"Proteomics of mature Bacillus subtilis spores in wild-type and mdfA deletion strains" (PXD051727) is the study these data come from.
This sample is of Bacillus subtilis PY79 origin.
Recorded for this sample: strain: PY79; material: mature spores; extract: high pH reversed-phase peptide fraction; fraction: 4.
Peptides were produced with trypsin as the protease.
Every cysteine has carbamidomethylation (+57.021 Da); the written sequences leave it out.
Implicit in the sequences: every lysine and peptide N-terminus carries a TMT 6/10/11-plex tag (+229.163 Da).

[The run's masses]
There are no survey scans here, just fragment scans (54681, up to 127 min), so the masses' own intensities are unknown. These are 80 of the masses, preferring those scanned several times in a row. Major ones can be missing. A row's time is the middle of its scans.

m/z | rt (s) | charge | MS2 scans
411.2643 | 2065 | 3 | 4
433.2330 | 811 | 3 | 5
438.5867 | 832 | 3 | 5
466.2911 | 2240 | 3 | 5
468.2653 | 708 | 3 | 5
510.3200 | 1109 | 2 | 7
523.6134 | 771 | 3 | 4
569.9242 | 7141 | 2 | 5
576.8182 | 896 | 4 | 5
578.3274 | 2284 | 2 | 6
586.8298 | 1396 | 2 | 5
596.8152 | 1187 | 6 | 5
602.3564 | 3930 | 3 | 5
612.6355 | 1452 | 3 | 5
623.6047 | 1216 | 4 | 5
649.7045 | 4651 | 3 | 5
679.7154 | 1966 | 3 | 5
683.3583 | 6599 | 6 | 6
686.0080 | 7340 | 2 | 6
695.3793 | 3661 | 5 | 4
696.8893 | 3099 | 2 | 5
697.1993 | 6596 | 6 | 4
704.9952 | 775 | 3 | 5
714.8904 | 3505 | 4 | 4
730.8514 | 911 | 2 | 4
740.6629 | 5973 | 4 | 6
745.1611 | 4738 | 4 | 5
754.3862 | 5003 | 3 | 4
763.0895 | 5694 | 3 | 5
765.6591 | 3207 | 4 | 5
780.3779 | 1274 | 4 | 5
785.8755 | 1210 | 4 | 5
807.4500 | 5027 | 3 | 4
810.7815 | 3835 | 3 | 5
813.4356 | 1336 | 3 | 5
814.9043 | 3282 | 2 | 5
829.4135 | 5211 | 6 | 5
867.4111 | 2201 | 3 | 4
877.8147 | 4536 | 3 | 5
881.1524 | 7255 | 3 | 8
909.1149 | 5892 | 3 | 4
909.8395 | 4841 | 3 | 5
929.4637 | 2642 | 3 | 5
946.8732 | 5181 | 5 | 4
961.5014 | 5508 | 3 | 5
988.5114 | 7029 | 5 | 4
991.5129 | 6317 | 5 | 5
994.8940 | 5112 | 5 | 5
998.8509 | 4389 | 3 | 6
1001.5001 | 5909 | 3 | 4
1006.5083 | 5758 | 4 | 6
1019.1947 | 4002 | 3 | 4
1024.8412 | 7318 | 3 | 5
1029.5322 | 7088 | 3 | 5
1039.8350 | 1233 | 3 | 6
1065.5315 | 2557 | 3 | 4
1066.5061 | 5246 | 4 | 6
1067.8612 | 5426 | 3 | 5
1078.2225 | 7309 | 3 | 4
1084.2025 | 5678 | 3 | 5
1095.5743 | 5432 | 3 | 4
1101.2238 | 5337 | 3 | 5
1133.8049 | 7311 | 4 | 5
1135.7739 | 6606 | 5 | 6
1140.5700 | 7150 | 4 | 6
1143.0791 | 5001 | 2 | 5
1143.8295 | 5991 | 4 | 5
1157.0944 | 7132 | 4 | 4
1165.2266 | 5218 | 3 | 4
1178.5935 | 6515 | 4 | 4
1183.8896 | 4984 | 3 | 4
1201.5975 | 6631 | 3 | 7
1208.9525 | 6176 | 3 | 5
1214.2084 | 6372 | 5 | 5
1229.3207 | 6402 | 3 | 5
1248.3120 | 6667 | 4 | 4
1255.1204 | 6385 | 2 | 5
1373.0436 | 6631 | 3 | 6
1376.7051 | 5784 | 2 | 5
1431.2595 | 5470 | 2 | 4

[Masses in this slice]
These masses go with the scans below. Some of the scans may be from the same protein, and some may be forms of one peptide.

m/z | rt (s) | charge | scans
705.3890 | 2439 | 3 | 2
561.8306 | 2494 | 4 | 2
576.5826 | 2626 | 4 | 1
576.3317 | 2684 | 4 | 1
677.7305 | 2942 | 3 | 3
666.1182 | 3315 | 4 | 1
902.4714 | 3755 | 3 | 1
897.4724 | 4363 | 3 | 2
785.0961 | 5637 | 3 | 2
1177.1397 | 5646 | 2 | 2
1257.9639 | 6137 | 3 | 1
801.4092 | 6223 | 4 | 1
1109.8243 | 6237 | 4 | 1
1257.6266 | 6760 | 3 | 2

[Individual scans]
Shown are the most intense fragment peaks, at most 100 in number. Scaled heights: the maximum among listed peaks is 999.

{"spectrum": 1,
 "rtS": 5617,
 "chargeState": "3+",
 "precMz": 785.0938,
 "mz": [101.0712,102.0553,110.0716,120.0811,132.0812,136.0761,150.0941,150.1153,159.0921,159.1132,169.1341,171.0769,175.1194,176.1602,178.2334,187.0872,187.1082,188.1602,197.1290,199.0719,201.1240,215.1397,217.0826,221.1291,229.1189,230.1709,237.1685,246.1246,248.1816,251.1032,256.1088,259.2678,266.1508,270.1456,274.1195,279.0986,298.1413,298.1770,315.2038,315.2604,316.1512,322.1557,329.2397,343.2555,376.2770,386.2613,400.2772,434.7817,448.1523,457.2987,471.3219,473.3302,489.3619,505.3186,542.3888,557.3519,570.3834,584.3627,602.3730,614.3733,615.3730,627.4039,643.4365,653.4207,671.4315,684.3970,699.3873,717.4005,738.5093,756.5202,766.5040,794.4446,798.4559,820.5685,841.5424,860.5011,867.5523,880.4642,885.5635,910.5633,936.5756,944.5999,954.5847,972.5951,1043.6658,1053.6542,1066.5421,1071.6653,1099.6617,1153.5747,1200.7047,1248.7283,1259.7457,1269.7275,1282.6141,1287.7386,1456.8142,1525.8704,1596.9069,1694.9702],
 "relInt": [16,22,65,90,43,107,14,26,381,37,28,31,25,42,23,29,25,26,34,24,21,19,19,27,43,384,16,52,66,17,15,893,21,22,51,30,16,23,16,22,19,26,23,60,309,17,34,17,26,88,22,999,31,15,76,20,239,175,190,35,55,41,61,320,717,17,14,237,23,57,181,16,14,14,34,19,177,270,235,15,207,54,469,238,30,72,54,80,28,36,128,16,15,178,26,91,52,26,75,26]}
Ion assignments:
| m/z | ion |
|---|---|
| 473.3302 | y2 |
| 671.4315 | b5 |
| 954.5847 | b8-H2O |
| 230.1709 | intact tag |
| 159.0921 | Imm-W |
| 653.4207 | b5-H2O |
| 376.2770 | y1 |
| 880.4642 | y5 |
| 570.3834 | b4 |
| 972.5951 | b8 |
| 717.4005 | y4 |
| 885.5635 | b7 |
| 602.3730 | y3 |
| 766.5040 | b6-H2O |
| 1269.7275 | b11-H2O |
| 867.5523 | b7-H2O |
| 584.3627 | y3-H2O |
| 1200.7047 | b10 |
| 136.0761 | Imm-Y |
| 1287.7386 | b11 |
| 457.2987 | b3 |
| 1071.6653 | b9 |
| 542.3888 | a4 |
| 1053.6542 | b9-H2O |
| 643.4365 | a5 |
| 343.2555 | b1 |
| 1066.5421 | y6 |
| 944.5999 | a8 |
| 246.1246 | internal SW-CO |
| 274.1195 | internal SW |
| 229.1189 | internal VE |
| 159.1132 | internal SV-CO |
| 1153.5747 | y7 |
| 400.2772 | b2 |
| 197.1290 | internal LT-H2O |
| 279.0986 | internal YD |
| 1043.6658 | a9 |
| 1282.6141 | y8 |
| 187.1082 | internal SV |
| 199.0719 | internal ES-H2O |
| 315.2604 | a1 |
| 102.0553 | Imm-E |
| 201.1240 | internal VE-CO |
| 215.1397 | internal LT |
| 316.1512 | internal SVE |
| 217.0826 | internal ES |
| 251.1032 | internal YD-CO |
| 298.1413 | internal SVE-H2O |
| 237.1685 | y2^2 |
| 256.1088 | internal SW-H2O |
| 1259.7457 | a11 |
| 699.3873 | y4-H2O |
Shortlist:
#1 LGGLTITSVESWYDEPK (confidence 99%)

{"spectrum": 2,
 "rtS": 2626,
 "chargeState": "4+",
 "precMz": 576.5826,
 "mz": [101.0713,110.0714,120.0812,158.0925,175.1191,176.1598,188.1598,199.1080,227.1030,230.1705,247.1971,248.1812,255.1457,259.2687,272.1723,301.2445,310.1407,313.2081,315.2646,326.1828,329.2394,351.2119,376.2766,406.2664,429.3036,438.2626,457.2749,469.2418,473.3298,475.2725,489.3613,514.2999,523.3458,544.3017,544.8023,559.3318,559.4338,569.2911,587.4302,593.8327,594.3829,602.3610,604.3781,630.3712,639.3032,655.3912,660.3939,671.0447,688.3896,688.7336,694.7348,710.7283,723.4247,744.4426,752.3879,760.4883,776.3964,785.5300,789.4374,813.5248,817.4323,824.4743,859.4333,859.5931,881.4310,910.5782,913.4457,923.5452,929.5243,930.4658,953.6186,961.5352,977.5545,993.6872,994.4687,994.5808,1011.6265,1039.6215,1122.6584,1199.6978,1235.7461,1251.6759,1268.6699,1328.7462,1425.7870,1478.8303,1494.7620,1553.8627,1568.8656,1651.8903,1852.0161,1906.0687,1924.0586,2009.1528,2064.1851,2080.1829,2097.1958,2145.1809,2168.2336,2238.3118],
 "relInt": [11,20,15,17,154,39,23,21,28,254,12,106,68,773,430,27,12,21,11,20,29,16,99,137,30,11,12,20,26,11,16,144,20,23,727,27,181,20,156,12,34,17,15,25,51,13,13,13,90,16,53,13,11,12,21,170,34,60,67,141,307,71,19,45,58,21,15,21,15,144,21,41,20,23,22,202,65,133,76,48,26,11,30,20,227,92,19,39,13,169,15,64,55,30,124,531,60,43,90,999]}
Ion assignments:
| m/z | ion |
|---|---|
| 230.1705 | intact tag |
| 1425.7870 | y10-CH4SO |
| 559.4338 | a1 |
| 760.4883 | y4 |
| 1651.8903 | y12-CH4SO |
| 587.4302 | b1 |
| 175.1191 | y1 |
| 813.5248 | b3 |
| 1039.6215 | b5 |
| 1478.8303 | b9-CH4SO |
| 1122.6584 | b6-CH4SO |
| 1011.6265 | a5 |
| 785.5300 | a3 |
| 1199.6978 | y8-CH4SO |
| 1235.7461 | b7-CH4SO |
| 910.5782 | b4 |
| 1328.7462 | y9-CH4SO |
| 158.0925 | y1-NH3 |
| 593.8327 | b6^2 |
| 101.0713 | Imm-Q |
| 438.2626 | y5^2 |
Shortlist:
#1 KPEPEM[+15.9949]LQDLKDR at M+1 (confidence 90%)

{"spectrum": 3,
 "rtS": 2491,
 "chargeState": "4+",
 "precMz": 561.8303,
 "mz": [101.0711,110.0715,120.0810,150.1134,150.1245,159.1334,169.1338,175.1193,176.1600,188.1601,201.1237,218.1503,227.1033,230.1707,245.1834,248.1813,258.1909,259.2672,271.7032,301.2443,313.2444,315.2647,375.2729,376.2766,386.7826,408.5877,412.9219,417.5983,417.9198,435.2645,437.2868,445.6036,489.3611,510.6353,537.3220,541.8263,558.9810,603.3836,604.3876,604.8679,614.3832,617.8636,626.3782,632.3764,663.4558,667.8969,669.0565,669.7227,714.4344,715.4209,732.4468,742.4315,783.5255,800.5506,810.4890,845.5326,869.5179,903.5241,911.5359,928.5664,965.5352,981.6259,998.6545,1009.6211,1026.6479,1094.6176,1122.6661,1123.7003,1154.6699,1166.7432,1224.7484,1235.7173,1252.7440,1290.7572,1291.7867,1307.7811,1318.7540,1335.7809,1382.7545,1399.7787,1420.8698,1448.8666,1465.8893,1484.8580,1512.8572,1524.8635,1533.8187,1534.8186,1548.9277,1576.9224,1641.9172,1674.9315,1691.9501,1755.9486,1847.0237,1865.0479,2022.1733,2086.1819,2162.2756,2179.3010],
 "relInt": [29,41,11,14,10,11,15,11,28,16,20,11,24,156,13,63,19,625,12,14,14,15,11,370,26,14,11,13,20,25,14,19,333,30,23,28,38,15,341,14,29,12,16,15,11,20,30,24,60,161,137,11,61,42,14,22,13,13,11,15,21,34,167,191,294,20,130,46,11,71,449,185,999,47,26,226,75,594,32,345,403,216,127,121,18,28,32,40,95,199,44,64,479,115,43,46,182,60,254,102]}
Ion assignments:
| m/z | ion |
|---|---|
| 1252.7440 | b7 |
| 1335.7809 | b8-CH4SO |
| 1691.9501 | b11-CH4SO |
| 1224.7484 | a7 |
| 376.2766 | y1 |
| 1399.7787 | b8 |
| 604.3876 | y3 |
| 489.3611 | y2 |
| 1026.6479 | b5 |
| 1448.8666 | b9-CH4SO |
| 1576.9224 | b10-CH4SO |
| 1009.6211 | b5-NH3 |
| 1235.7173 | b7-NH3 |
| 998.6545 | a5 |
| 715.4209 | y4-NH3 |
| 230.1707 | intact tag |
| 732.4468 | y4 |
| 1755.9486 | b11 |
| 783.5255 | b3-NH3 |
| 714.4344 | y4-H2O |
| 1123.7003 | b6 |
| 800.5506 | b3 |
| 1382.7545 | b8-NH3 |
| 101.0711 | Imm-Q |
| 845.5326 | y5 |
| 1512.8572 | b9 |
| 928.5664 | y6-CH4SO |
| 245.1834 | y2^2 |
| 617.8636 | b7-H2O^2 |
| 1154.6699 | y8-CH4SO |
Shortlist:
#1 GRKPEPEM[+15.9949]LQDLK (confidence 99%)

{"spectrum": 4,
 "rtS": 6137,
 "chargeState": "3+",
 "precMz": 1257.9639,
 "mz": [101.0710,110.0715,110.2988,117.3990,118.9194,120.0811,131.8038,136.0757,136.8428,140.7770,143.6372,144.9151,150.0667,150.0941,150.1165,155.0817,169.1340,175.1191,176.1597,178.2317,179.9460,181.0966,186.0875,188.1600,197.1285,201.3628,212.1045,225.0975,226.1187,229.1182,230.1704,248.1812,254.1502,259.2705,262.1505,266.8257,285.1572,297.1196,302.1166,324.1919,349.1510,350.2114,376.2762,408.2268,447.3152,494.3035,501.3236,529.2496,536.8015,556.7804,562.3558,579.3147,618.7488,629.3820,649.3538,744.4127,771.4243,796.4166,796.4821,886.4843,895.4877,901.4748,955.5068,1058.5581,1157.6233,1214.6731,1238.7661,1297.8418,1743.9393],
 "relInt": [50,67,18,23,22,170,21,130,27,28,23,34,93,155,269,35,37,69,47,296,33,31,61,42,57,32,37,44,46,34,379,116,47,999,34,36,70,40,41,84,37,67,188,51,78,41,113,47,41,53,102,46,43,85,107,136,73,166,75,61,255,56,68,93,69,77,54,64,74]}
Ion assignments:
| m/z | ion |
|---|---|
| 230.1704 | intact tag |
| 895.4877 | b6 |
| 376.2762 | y1 |
| 120.0811 | Imm-F |
| 796.4166 | b5 |
| 136.0757 | Imm-Y |
| 649.3538 | b4 |
| 1058.5581 | b7 |
| 1157.6233 | b8 |
| 110.0715 | Imm-H |
| 101.0710 | Imm-Q |
| 529.2496 | y6^2 |
| 254.1502 | internal PVG |
Shortlist:
#1 GYQAFVYVPVGFVADHLEVLYDNDYECK at M+3 (confidence 85%)

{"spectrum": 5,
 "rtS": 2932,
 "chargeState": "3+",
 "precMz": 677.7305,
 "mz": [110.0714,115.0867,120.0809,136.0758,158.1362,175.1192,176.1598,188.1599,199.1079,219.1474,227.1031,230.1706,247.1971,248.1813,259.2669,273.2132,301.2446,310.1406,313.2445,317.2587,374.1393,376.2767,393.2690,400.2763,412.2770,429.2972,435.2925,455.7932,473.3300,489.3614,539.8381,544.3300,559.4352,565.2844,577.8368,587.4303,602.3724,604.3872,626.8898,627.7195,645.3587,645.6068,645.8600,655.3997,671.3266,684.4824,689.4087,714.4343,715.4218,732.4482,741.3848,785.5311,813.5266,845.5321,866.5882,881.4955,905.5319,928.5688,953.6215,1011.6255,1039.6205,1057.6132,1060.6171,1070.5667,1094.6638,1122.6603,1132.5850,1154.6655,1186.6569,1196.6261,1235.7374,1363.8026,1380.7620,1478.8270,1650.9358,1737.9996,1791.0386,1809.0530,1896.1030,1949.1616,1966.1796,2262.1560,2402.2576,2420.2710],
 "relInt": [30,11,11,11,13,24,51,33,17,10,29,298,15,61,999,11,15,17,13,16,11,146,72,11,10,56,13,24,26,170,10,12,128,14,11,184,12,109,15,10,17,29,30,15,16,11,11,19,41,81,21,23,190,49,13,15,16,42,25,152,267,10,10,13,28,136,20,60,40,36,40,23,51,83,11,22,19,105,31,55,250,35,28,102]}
Relative to scan 3, this peptide measures about 213.12 Da lighter. Shared peaks include that scan's y1, y2, y3, y4 and y5. Moved by the same mass: scan 3's b3 to 587.4303 (b1 here), b5 to 813.5266 (b3 here), b7 to 1039.6205 (b5 here), b8 to 1186.6569 (b6 here).
Ion assignments:
| m/z | ion |
|---|---|
| 230.1706 | intact tag |
| 1039.6205 | b5 |
| 813.5266 | b3 |
| 587.4303 | b1 |
| 489.3614 | y2 |
| 1011.6255 | a5 |
| 376.2767 | y1 |
| 1122.6603 | b6-CH4SO |
| 559.4352 | a1 |
| 604.3872 | y3 |
| 1478.8270 | b9-CH4SO |
| 732.4482 | y4 |
| 1154.6655 | y8-CH4SO |
| 1380.7620 | y10-CH4SO |
| 845.5321 | y5 |
| 928.5688 | y6-CH4SO |
| 715.4218 | y4-NH3 |
| 1235.7374 | b7-CH4SO |
| 1186.6569 | b6 |
| 455.7932 | b4^2 |
| 1363.8026 | b8-CH4SO |
| 785.5311 | a3 |
| 714.4343 | y4-H2O |
| 684.4824 | b2 |
| 374.1393 | internal PEM[+15.9949] |
| 1057.6132 | y7-CH4SO |
Shortlist:
#1 KPEPEM[+15.9949]LQDLK (confidence 99%)

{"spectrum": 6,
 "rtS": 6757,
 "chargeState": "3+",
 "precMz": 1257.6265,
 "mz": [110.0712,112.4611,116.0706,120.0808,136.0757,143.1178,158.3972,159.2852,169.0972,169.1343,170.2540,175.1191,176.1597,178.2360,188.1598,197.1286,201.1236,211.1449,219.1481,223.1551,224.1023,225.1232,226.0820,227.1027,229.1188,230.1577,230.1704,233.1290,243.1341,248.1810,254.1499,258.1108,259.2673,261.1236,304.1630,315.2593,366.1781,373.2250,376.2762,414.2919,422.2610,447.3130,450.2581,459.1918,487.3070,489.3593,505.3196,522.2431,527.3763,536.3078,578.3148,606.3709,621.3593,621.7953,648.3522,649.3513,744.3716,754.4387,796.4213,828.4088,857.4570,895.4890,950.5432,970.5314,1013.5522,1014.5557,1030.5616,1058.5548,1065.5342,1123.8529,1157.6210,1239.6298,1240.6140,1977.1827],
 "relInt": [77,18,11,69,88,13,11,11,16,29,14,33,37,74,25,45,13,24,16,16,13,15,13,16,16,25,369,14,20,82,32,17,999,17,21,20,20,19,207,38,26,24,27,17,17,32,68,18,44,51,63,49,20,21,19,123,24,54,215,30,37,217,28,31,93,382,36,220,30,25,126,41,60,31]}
Ion assignments:
| m/z | ion |
|---|---|
| 230.1704 | intact tag |
| 1058.5548 | b7 |
| 895.4890 | b6 |
| 796.4213 | b5 |
| 376.2762 | y1 |
| 1157.6210 | b8 |
| 649.3513 | b4 |
| 136.0757 | Imm-Y |
| 110.0712 | Imm-H |
| 120.0808 | Imm-F |
| 578.3148 | b3 |
| 536.3078 | y2 |
| 1030.5616 | a7 |
| 254.1499 | internal PVG |
| 828.4088 | y4 |
| 450.2581 | b2 |
| 422.2610 | a2 |
| 621.3593 | a4 |
| 366.1781 | internal DHL |
Shortlist:
#1 GYQAFVYVPVGFVADHLEVLYDNDYECK at M+2 (confidence 75%)
#2 GYQAFVYVPVGFVADHLEVLYDN[+0.9840]DYECK at M+1 (confidence 15%)
The extra dalton could be deamidation or an isotope peak.

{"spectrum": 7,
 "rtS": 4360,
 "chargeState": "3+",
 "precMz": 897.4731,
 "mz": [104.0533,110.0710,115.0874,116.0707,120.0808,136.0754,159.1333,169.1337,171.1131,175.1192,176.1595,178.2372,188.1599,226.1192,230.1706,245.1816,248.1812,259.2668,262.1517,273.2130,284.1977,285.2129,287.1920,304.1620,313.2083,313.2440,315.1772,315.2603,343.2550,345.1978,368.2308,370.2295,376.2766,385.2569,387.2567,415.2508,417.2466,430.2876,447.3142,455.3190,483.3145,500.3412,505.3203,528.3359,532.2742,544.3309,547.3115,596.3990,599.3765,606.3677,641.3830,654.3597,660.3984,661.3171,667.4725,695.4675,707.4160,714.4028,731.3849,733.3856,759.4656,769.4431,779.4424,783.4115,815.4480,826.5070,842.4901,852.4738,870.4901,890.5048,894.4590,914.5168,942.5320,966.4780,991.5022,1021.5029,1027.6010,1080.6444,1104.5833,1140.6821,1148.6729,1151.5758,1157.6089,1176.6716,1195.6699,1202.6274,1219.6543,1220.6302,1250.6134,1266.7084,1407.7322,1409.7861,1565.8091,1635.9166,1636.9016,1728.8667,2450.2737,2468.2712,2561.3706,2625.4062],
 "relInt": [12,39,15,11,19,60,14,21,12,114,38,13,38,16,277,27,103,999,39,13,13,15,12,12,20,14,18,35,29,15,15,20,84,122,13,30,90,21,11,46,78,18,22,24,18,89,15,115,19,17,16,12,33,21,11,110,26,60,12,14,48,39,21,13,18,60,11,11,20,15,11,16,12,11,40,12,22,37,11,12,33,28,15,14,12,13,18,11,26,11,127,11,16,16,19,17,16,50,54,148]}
Ion assignments:
| m/z | ion |
|---|---|
| 230.1706 | intact tag |
| 1407.7322 | y9 |
| 596.3990 | b4-CH4SO |
| 175.1192 | y1 |
| 695.4675 | b5-CH4SO |
| 417.2466 | y3 |
| 483.3145 | b3-CH4SO |
| 826.5070 | b6-CH4SO |
| 136.0754 | Imm-Y |
| 759.4656 | b5 |
| 660.3984 | b4 |
| 661.3171 | y5 |
| 370.2295 | b2-CH4SO |
| 532.2742 | y4 |
| 1728.8667 | y12 |
| 1565.8091 | y11 |
| 547.3115 | b3 |
| 890.5048 | b6 |
| 783.4115 | y11^2 |
| 104.0533 | Imm-M |
| 304.1620 | y2 |
Shortlist:
#1 M[+15.9949]GLLVMAYGTPYKEEDIER at M+1 (confidence 90%)

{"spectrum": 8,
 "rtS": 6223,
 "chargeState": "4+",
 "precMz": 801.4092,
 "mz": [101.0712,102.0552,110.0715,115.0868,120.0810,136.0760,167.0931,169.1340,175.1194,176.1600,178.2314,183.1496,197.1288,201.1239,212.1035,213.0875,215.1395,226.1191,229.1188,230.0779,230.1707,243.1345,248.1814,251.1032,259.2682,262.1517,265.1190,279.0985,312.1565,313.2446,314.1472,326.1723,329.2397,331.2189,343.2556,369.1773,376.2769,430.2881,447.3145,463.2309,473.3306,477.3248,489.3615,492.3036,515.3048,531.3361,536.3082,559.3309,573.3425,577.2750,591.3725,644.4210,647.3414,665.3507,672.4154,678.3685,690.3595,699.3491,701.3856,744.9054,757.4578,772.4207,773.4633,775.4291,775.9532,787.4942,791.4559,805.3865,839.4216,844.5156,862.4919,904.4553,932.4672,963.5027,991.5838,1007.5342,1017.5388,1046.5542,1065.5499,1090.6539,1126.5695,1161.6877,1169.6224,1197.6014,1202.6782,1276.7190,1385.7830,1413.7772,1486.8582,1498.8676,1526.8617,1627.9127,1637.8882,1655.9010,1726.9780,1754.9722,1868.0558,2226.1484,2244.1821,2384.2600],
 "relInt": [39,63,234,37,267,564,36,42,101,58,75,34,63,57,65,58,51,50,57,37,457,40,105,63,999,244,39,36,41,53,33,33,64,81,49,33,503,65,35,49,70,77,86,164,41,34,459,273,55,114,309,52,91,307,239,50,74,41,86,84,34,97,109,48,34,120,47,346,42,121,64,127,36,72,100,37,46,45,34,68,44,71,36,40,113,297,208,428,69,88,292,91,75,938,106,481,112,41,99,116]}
Ion assignments:
| m/z | ion |
|---|---|
| 1655.9010 | b13 |
| 136.0760 | Imm-Y |
| 376.2769 | y1 |
| 1754.9722 | b14 |
| 536.3082 | y2 |
| 230.1707 | intact tag |
| 1413.7772 | b11 |
| 591.3725 | b3 |
| 665.3507 | y3 |
| 1276.7190 | b10 |
| 1526.8617 | b12 |
| 120.0810 | Imm-F |
| 110.0715 | Imm-H |
| 1385.7830 | a11 |
| 492.3036 | b2 |
| 904.4553 | y21^3 |
| 844.5156 | b6 |
| 787.4942 | b5 |
| 1868.0558 | b15 |
| 1726.9780 | a14 |
| 991.5838 | b7 |
| 647.3414 | y3-H2O |
| 1627.9127 | a13 |
| 1498.8676 | a12 |
| 1637.8882 | b13-H2O |
| 1161.6877 | b9 |
| 1090.6539 | b8 |
| 329.2397 | b1 |
| 102.0552 | Imm-E |
| 197.1288 | internal VP |
| 251.1032 | internal YD-CO |
| 229.1188 | internal EV |
| 201.1239 | internal EV-CO |
| 215.1395 | internal LE-CO |
| 169.1340 | internal VP-CO |
| 243.1345 | internal LE |
| 230.0779 | internal DN |
| 279.0985 | internal YD |
Shortlist:
#1 VYVPVGFVADHLEVLYDNDYECK (confidence 99%)

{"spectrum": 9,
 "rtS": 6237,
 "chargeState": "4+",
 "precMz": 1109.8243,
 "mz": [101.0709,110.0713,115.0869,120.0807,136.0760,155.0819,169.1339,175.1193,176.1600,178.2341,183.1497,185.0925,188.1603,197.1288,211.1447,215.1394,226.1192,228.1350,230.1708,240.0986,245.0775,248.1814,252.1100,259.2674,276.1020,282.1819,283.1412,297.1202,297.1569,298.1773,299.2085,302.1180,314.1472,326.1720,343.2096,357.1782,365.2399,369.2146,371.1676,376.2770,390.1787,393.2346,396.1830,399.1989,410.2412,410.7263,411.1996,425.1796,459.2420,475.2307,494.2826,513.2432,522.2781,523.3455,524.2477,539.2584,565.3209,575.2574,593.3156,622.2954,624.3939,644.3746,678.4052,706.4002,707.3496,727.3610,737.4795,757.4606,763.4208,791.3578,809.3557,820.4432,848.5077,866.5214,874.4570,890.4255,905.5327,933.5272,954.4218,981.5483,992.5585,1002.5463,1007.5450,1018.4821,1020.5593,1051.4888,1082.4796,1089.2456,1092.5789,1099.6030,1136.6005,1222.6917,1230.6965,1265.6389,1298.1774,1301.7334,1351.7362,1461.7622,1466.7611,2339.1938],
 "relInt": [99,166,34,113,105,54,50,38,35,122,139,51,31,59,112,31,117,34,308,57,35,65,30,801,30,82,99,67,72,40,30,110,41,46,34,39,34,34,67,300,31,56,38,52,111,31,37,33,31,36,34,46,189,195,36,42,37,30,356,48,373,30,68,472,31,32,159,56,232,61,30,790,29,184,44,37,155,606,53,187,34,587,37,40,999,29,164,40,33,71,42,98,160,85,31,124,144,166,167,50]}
Ion assignments:
| m/z | ion |
|---|---|
| 1020.5593 | b8 |
| 820.4432 | b6 |
| 933.5272 | b7 |
| 1002.5463 | b8-H2O |
| 706.4002 | b4 |
| 624.3939 | y3 |
| 593.3156 | b3 |
| 230.1708 | intact tag |
| 376.2770 | y1 |
| 763.4208 | b5 |
| 523.3455 | y2 |
| 522.2781 | b2 |
| 981.5483 | y6 |
| 866.5214 | y5 |
| 110.0713 | Imm-H |
| 1230.6965 | b10 |
| 737.4795 | y4 |
| 905.5327 | a7 |
| 1351.7362 | y9 |
| 183.1497 | internal PL-CO |
| 1301.7334 | b11 |
| 120.0807 | Imm-F |
| 211.1447 | internal PL |
| 410.2412 | internal PLAQ |
| 136.0760 | Imm-Y |
| 101.0709 | Imm-Q |
| 1222.6917 | y8 |
| 282.1819 | internal PLA |
| 1099.6030 | b9-H2O |
| 678.4052 | a4 |
| 197.1288 | internal IT-H2O |
| 393.2346 | b1 |
| 185.0925 | internal SP |
| 298.1773 | internal ISP |
| 357.1782 | internal NLE |
| 565.3209 | a3 |
| 245.0775 | internal DE |
| 228.1350 | internal NL |
| 365.2399 | a1 |
| 494.2826 | a2 |
| 369.2146 | internal SPLA |
| 992.5585 | a8 |
| 1092.5789 | y7-NH3 |
| 215.1394 | internal IT |
| 252.1100 | internal HN |
| 848.5077 | y5-H2O |
Shortlist:
#1 YEAIGGISPLAQITEQQAHNLEQHLNEIQDEITFK (confidence 90%)

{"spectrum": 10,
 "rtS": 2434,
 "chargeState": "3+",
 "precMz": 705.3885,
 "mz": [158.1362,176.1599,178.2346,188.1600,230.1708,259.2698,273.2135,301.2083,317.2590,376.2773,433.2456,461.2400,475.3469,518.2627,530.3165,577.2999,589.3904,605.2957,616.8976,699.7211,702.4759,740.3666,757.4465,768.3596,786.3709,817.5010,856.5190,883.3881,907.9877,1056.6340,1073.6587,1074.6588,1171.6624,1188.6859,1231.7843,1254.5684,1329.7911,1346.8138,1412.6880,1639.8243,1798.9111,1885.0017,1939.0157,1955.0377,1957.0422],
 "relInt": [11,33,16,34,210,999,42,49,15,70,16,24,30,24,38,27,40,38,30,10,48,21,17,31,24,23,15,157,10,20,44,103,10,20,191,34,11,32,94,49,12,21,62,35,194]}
Ion assignments:
| m/z | ion |
|---|---|
| 230.1708 | intact tag |
| 1231.7843 | y7 |
| 883.3881 | b6 |
| 1412.6880 | b9 |
| 376.2773 | y1 |
| 301.2083 | b1 |
| 1639.8243 | b11 |
| 702.4759 | y4 |
| 273.2135 | a1 |
| 589.3904 | y3 |
| 605.2957 | b4 |
| 530.3165 | internal N[+0.9840]GK |
| 1346.8138 | y8 |
| 768.3596 | b5 |
| 475.3469 | y2 |
| 577.2999 | a4 |
| 461.2400 | b2 |
| 518.2627 | b3 |
| 817.5010 | y5 |
| 740.3666 | a5 |
| 433.2456 | a2 |
| 1329.7911 | y8-NH3 |
| 699.7211 | precursor-NH3^3 |
Shortlist:
#1 ACGSYN[+0.9840]GKDINVK (confidence 99%)

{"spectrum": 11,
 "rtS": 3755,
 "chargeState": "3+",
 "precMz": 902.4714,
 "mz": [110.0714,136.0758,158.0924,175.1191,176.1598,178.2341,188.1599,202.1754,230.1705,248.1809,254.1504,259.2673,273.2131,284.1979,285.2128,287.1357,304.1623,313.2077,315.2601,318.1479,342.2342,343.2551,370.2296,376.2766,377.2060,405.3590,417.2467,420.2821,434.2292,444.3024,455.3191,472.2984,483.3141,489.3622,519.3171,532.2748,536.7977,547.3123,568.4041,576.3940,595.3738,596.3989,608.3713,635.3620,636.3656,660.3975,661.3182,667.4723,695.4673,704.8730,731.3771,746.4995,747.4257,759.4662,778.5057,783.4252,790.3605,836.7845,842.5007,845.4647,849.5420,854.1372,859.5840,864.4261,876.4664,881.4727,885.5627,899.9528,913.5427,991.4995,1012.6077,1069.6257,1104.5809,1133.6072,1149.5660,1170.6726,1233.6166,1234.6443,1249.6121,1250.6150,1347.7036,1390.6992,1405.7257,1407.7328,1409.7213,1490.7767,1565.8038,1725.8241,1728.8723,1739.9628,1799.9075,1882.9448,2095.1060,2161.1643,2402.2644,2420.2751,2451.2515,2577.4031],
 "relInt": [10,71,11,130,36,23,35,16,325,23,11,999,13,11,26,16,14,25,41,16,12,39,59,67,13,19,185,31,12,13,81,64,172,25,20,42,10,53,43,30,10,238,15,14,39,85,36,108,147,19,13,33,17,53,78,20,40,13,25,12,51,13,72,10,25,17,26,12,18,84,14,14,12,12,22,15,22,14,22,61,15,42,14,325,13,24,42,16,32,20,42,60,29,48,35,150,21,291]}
Ion assignments:
| m/z | ion |
|---|---|
| 230.1705 | intact tag |
| 1407.7328 | y9 |
| 596.3989 | b4-CH4SO |
| 417.2467 | y3 |
| 483.3141 | b3-CH4SO |
| 695.4673 | b5-CH4SO |
| 175.1191 | y1 |
| 660.3975 | b4 |
| 991.4995 | internal PYKEED |
| 136.0758 | Imm-Y |
| 1882.9448 | y14-CH4SO |
| 370.2296 | b2-CH4SO |
| 547.3123 | b3 |
| 759.4662 | b5 |
| 1799.9075 | y13 |
| 532.2748 | y4 |
| 1390.6992 | y9-NH3 |
| 1565.8038 | y11 |
| 790.3605 | y6 |
| 661.3182 | y5 |
| 2402.2644 | b17 |
| 1728.8723 | y12 |
| 2095.1060 | y16-CH4SO |
| 842.5007 | b6-CH4SO |
| 876.4664 | internal PYKEE |
| 1490.7767 | y10-H2O |
| 519.3171 | a3 |
| 913.5427 | b7-CH4SO |
| 747.4257 | internal PYKE |
| 287.1357 | y2-NH3 |
| 318.1479 | internal VM[+15.9949]A |
| 304.1623 | y2 |
| 377.2060 | b1 |
| 731.3771 | internal KEED |
| 434.2292 | b2 |
| 158.0924 | y1-NH3 |
| 284.1979 | internal GLL |
Shortlist:
#1 M[+15.9949]GLLVM[+15.9949]AYGTPYKEEDIER (confidence 99%)

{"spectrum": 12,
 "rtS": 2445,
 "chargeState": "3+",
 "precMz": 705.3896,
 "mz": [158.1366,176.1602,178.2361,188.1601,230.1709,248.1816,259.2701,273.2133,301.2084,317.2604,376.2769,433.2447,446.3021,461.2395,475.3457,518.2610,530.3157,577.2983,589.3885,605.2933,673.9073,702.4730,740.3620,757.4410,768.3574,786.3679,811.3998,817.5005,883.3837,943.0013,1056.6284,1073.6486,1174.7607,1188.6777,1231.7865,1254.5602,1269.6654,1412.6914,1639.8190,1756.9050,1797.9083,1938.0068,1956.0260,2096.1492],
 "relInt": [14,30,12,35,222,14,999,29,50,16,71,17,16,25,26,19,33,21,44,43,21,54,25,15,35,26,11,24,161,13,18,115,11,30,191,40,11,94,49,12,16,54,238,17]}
The same precursor as scan 10 and at about the same time. Recurring here: scan 10's b9, b11, y1, y2, y3, y4, y5 and y7.
Ion assignments:
| m/z | ion |
|---|---|
| 230.1709 | intact tag |
| 1231.7865 | y7 |
| 883.3837 | b6 |
| 1412.6914 | b9 |
| 376.2769 | y1 |
| 702.4730 | y4 |
| 301.2084 | b1 |
| 1639.8190 | b11 |
| 589.3885 | y3 |
| 605.2933 | b4 |
| 768.3574 | b5 |
| 530.3157 | internal N[+0.9840]GK |
| 273.2133 | a1 |
| 475.3457 | y2 |
| 740.3620 | a5 |
| 461.2395 | b2 |
| 817.5005 | y5 |
| 673.9073 | y8^2 |
| 577.2983 | a4 |
| 518.2610 | b3 |
| 433.2447 | a2 |
| 1174.7607 | y6 |
Shortlist:
#1 ACGSYN[+0.9840]GKDINVK (confidence 99%)

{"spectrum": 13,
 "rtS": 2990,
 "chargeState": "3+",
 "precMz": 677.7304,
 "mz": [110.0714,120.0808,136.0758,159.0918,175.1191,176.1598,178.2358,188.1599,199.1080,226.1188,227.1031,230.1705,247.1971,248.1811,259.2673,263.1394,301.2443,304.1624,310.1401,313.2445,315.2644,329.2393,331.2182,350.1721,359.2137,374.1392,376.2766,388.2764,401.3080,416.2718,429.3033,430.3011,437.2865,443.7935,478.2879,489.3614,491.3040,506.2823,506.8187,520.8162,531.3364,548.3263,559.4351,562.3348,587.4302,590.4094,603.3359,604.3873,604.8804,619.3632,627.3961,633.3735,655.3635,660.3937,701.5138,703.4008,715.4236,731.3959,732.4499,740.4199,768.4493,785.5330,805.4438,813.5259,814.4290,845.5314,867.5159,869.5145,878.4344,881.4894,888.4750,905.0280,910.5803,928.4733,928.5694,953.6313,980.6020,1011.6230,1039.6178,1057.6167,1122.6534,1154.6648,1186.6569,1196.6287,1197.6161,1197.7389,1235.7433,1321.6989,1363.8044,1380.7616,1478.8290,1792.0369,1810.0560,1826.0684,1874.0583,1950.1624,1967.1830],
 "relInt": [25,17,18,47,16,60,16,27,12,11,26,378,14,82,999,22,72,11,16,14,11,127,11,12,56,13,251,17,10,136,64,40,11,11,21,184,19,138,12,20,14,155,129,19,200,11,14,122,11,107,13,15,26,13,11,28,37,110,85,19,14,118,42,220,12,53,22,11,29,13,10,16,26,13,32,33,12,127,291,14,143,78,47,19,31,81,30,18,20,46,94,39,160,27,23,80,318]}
The same precursor as scan 5. The peaks in common include that scan's b3, b5, b6, y1, y2, y3, y4 and y5.
Ion assignments:
| m/z | ion |
|---|---|
| 230.1705 | intact tag |
| 1039.6178 | b5 |
| 376.2766 | y1 |
| 813.5259 | b3 |
| 587.4302 | b1 |
| 489.3614 | y2 |
| 1122.6534 | b6-CH4SO |
| 559.4351 | a1 |
| 1011.6230 | a5 |
| 604.3873 | y3 |
| 785.5330 | a3 |
| 1478.8290 | b9-CH4SO |
| 732.4499 | y4 |
| 1154.6648 | y8-CH4SO |
| 845.5314 | y5 |
| 1186.6569 | b6 |
| 1380.7616 | y10-CH4SO |
| 715.4236 | y4-NH3 |
| 928.5694 | y6-CH4SO |
| 1235.7433 | b7-CH4SO |
| 910.5803 | b4 |
| 1363.8044 | b8-CH4SO |
| 1057.6167 | y7-CH4SO |
| 374.1392 | internal PEM[+15.9949] |
Shortlist:
#1 KPEPEM[+15.9949]LQDLK (confidence 99%)

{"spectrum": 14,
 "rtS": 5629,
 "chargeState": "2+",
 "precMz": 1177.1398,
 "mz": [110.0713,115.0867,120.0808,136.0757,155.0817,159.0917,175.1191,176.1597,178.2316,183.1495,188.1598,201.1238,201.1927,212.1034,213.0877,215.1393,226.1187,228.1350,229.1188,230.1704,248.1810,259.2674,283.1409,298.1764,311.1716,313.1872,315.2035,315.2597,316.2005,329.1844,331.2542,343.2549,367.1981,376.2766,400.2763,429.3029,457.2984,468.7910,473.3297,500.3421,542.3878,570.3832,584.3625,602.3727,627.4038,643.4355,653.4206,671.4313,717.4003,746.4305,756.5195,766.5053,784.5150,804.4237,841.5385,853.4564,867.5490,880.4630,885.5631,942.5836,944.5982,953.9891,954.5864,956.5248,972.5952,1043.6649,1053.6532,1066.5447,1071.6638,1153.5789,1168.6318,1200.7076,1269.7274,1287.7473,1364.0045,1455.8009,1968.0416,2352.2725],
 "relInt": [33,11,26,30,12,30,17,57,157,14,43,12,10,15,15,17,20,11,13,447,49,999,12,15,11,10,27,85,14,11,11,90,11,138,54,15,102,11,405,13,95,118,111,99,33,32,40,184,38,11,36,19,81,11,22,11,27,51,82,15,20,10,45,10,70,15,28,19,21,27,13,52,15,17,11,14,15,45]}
Same neutral mass as scan 1, at another charge and at about the same time. The peaks in common include that scan's b11, y1, y2, y3, y4, y5, y6 and y7.
Ion assignments:
| m/z | ion |
|---|---|
| 230.1704 | intact tag |
| 473.3297 | y2 |
| 671.4313 | b5 |
| 376.2766 | y1 |
| 570.3832 | b4 |
| 584.3625 | y3-H2O |
| 457.2984 | b3 |
| 602.3727 | y3 |
| 542.3878 | a4 |
| 343.2549 | b1 |
| 315.2597 | a1 |
| 885.5631 | b7 |
| 784.5150 | b6 |
| 972.5952 | b8 |
| 400.2763 | b2 |
| 1200.7076 | b10 |
| 880.4630 | y5 |
| 954.5864 | b8-H2O |
| 653.4206 | b5-H2O |
| 717.4003 | y4 |
| 756.5195 | a6 |
| 643.4355 | a5 |
| 159.0917 | Imm-W |
| 136.0757 | Imm-Y |
| 1053.6532 | b9-H2O |
| 867.5490 | b7-H2O |
| 1153.5789 | y7 |
| 1071.6638 | b9 |
| 944.5982 | a8 |
| 766.5053 | b6-H2O |
| 1066.5447 | y6 |
| 1287.7473 | b11 |
| 215.1393 | internal LT |
| 1043.6649 | a9 |
| 1269.7274 | b11-H2O |
| 429.3029 | a3 |
| 1455.8009 | b12-H2O |
| 1168.6318 | precursor-NH3^2 |
| 229.1188 | internal VE |
| 201.1238 | internal VE-CO |
| 228.1350 | internal GGL |
| 329.1844 | internal GGLT |
Shortlist:
#1 LGGLTITSVESWYDEPK (confidence 99%)

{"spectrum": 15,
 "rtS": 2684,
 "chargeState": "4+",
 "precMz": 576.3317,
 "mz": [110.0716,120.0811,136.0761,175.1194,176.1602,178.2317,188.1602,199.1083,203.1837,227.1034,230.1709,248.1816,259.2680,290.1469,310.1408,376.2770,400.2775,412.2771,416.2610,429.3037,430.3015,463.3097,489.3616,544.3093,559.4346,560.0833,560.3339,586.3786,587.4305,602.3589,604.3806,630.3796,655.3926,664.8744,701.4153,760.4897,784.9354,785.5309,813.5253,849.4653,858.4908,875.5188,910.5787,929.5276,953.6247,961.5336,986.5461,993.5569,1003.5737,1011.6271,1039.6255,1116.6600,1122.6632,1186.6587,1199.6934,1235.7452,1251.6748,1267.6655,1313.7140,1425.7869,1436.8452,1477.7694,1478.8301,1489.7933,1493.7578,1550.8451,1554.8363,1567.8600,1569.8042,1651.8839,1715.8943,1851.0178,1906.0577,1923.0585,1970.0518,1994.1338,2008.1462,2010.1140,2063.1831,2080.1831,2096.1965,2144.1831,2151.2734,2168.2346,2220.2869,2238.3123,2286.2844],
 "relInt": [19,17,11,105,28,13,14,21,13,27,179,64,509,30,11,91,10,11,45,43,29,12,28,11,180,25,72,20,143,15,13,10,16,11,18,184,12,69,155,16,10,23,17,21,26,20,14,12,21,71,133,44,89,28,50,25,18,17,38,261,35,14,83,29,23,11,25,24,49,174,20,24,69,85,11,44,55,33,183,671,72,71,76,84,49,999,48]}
Compared with scan 5, the neutral mass is about 271.13 Da heavier. Shared peaks include scan 5's b1, b3, b5 and b6. Moved by the same mass: that scan's y2 to 760.4897 (y4 here), y3 to 875.5188 (y5 here), y4 to 1003.5737 (y6 here), y5 to 1116.6600 (y7 here).
Ion assignments:
| m/z | ion |
|---|---|
| 1425.7869 | y10-CH4SO |
| 760.4897 | y4 |
| 559.4346 | a1 |
| 230.1709 | intact tag |
| 1651.8839 | y12-CH4SO |
| 813.5253 | b3 |
| 587.4305 | b1 |
| 1039.6255 | b5 |
| 175.1194 | y1 |
| 1122.6632 | b6-CH4SO |
| 1478.8301 | b9-CH4SO |
| 560.3339 | precursor-CH4SO^4 |
| 1011.6271 | a5 |
| 785.5309 | a3 |
| 1199.6934 | y8-CH4SO |
| 1116.6600 | y7 |
| 290.1469 | y2 |
| 1489.7933 | y10 |
| 1186.6587 | b6 |
| 1235.7452 | b7-CH4SO |
| 1554.8363 | y11-CH4SO |
| 875.5188 | y5 |
| 1003.5737 | y6 |
| 1715.8943 | y12 |
| 910.5787 | b4 |
| 986.5461 | y6-NH3 |
| 630.3796 | y3-NH3 |
| 858.4908 | y5-NH3 |
Shortlist:
#1 KPEPEM[+15.9949]LQDLKDR (confidence 99%)

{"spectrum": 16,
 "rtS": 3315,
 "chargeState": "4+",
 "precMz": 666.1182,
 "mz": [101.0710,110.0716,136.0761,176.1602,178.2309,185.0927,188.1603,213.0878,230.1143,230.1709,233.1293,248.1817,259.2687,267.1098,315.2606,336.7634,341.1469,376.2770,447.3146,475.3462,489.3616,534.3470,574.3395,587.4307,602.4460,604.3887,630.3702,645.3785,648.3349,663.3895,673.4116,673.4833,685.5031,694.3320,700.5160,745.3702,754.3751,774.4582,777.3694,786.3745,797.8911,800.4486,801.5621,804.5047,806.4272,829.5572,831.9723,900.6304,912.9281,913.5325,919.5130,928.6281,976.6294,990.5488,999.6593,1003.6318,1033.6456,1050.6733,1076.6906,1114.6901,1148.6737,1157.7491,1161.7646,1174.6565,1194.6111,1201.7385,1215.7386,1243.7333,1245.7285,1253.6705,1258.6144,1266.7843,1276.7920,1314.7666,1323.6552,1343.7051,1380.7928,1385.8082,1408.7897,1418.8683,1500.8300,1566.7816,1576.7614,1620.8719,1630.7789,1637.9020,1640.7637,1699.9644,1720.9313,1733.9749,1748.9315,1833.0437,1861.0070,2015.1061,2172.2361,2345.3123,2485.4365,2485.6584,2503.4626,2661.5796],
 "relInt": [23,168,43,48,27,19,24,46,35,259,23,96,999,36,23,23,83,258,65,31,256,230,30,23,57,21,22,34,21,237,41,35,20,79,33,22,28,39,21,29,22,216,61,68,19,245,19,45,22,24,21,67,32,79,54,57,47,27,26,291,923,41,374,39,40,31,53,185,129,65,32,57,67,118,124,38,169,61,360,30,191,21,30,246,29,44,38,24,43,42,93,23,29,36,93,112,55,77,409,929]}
Ion assignments:
| m/z | ion |
|---|---|
| 1148.6737 | b6 |
| 1408.7897 | b8 |
| 230.1709 | intact tag |
| 376.2770 | y1 |
| 1620.8719 | b10 |
| 829.5572 | b3 |
| 663.3895 | y4 |
| 534.3470 | y3 |
| 800.4486 | y5 |
| 1380.7928 | a8 |
| 110.0716 | Imm-H |
| 1245.7285 | b7 |
| 1748.9315 | b11 |
| 341.1469 | internal PDQ |
| 1253.6705 | y9 |
| 447.3146 | y2 |
| 801.5621 | a3 |
| 1033.6456 | b5 |
| 1720.9313 | a11 |
| 136.0761 | Imm-Y |
| 645.3785 | y4-H2O |
| 700.5160 | b2 |
| 976.6294 | b4 |
| 913.5325 | y6 |
| 101.0710 | Imm-Q |
| 315.2606 | a1 |
Shortlist:
#1 IKEFGDPYPDQLHESAK (confidence 99%)

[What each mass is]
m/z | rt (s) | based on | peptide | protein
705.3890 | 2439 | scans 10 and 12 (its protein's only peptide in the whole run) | ACGSYN[+0.9840]GKDINVK | rpmF (rests on one peptide)
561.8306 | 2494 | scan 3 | GRKPEPEM[+15.9949]LQDLK | cpfC
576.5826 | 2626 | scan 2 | KPEPEM[+15.9949]LQDLKDR at M+1 | cpfC
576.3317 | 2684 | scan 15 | KPEPEM[+15.9949]LQDLKDR | cpfC
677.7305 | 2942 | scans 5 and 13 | KPEPEM[+15.9949]LQDLK | cpfC
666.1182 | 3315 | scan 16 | IKEFGDPYPDQLHESAK | cpfC
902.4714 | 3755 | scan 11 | M[+15.9949]GLLVM[+15.9949]AYGTPYKEEDIER | cpfC
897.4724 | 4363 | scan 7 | M[+15.9949]GLLVMAYGTPYKEEDIER at M+1 | cpfC
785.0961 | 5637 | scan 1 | LGGLTITSVESWYDEPK | cpfC
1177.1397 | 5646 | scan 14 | LGGLTITSVESWYDEPK | cpfC
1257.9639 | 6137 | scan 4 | GYQAFVYVPVGFVADHLEVLYDNDYECK at M+3 | cpfC
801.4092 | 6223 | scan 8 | VYVPVGFVADHLEVLYDNDYECK | cpfC
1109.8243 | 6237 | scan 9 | YEAIGGISPLAQITEQQAHNLEQHLNEIQDEITFK | cpfC
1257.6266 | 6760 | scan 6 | GYQAFVYVPVGFVADHLEVLYDNDYECK at M+2 (uncertain) | cpfC

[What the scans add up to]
- Scans 1, 2, 3, 4, 5, 6, 7, 8, 9, 11, 13, 14, 15 and 16: 9 peptides of Coproporphyrin III ferrochelatase (cpfC, P32396). These scans cover residues 6-24, 32-81, 136-152, 189-205 and 247-274 of its 310 residues.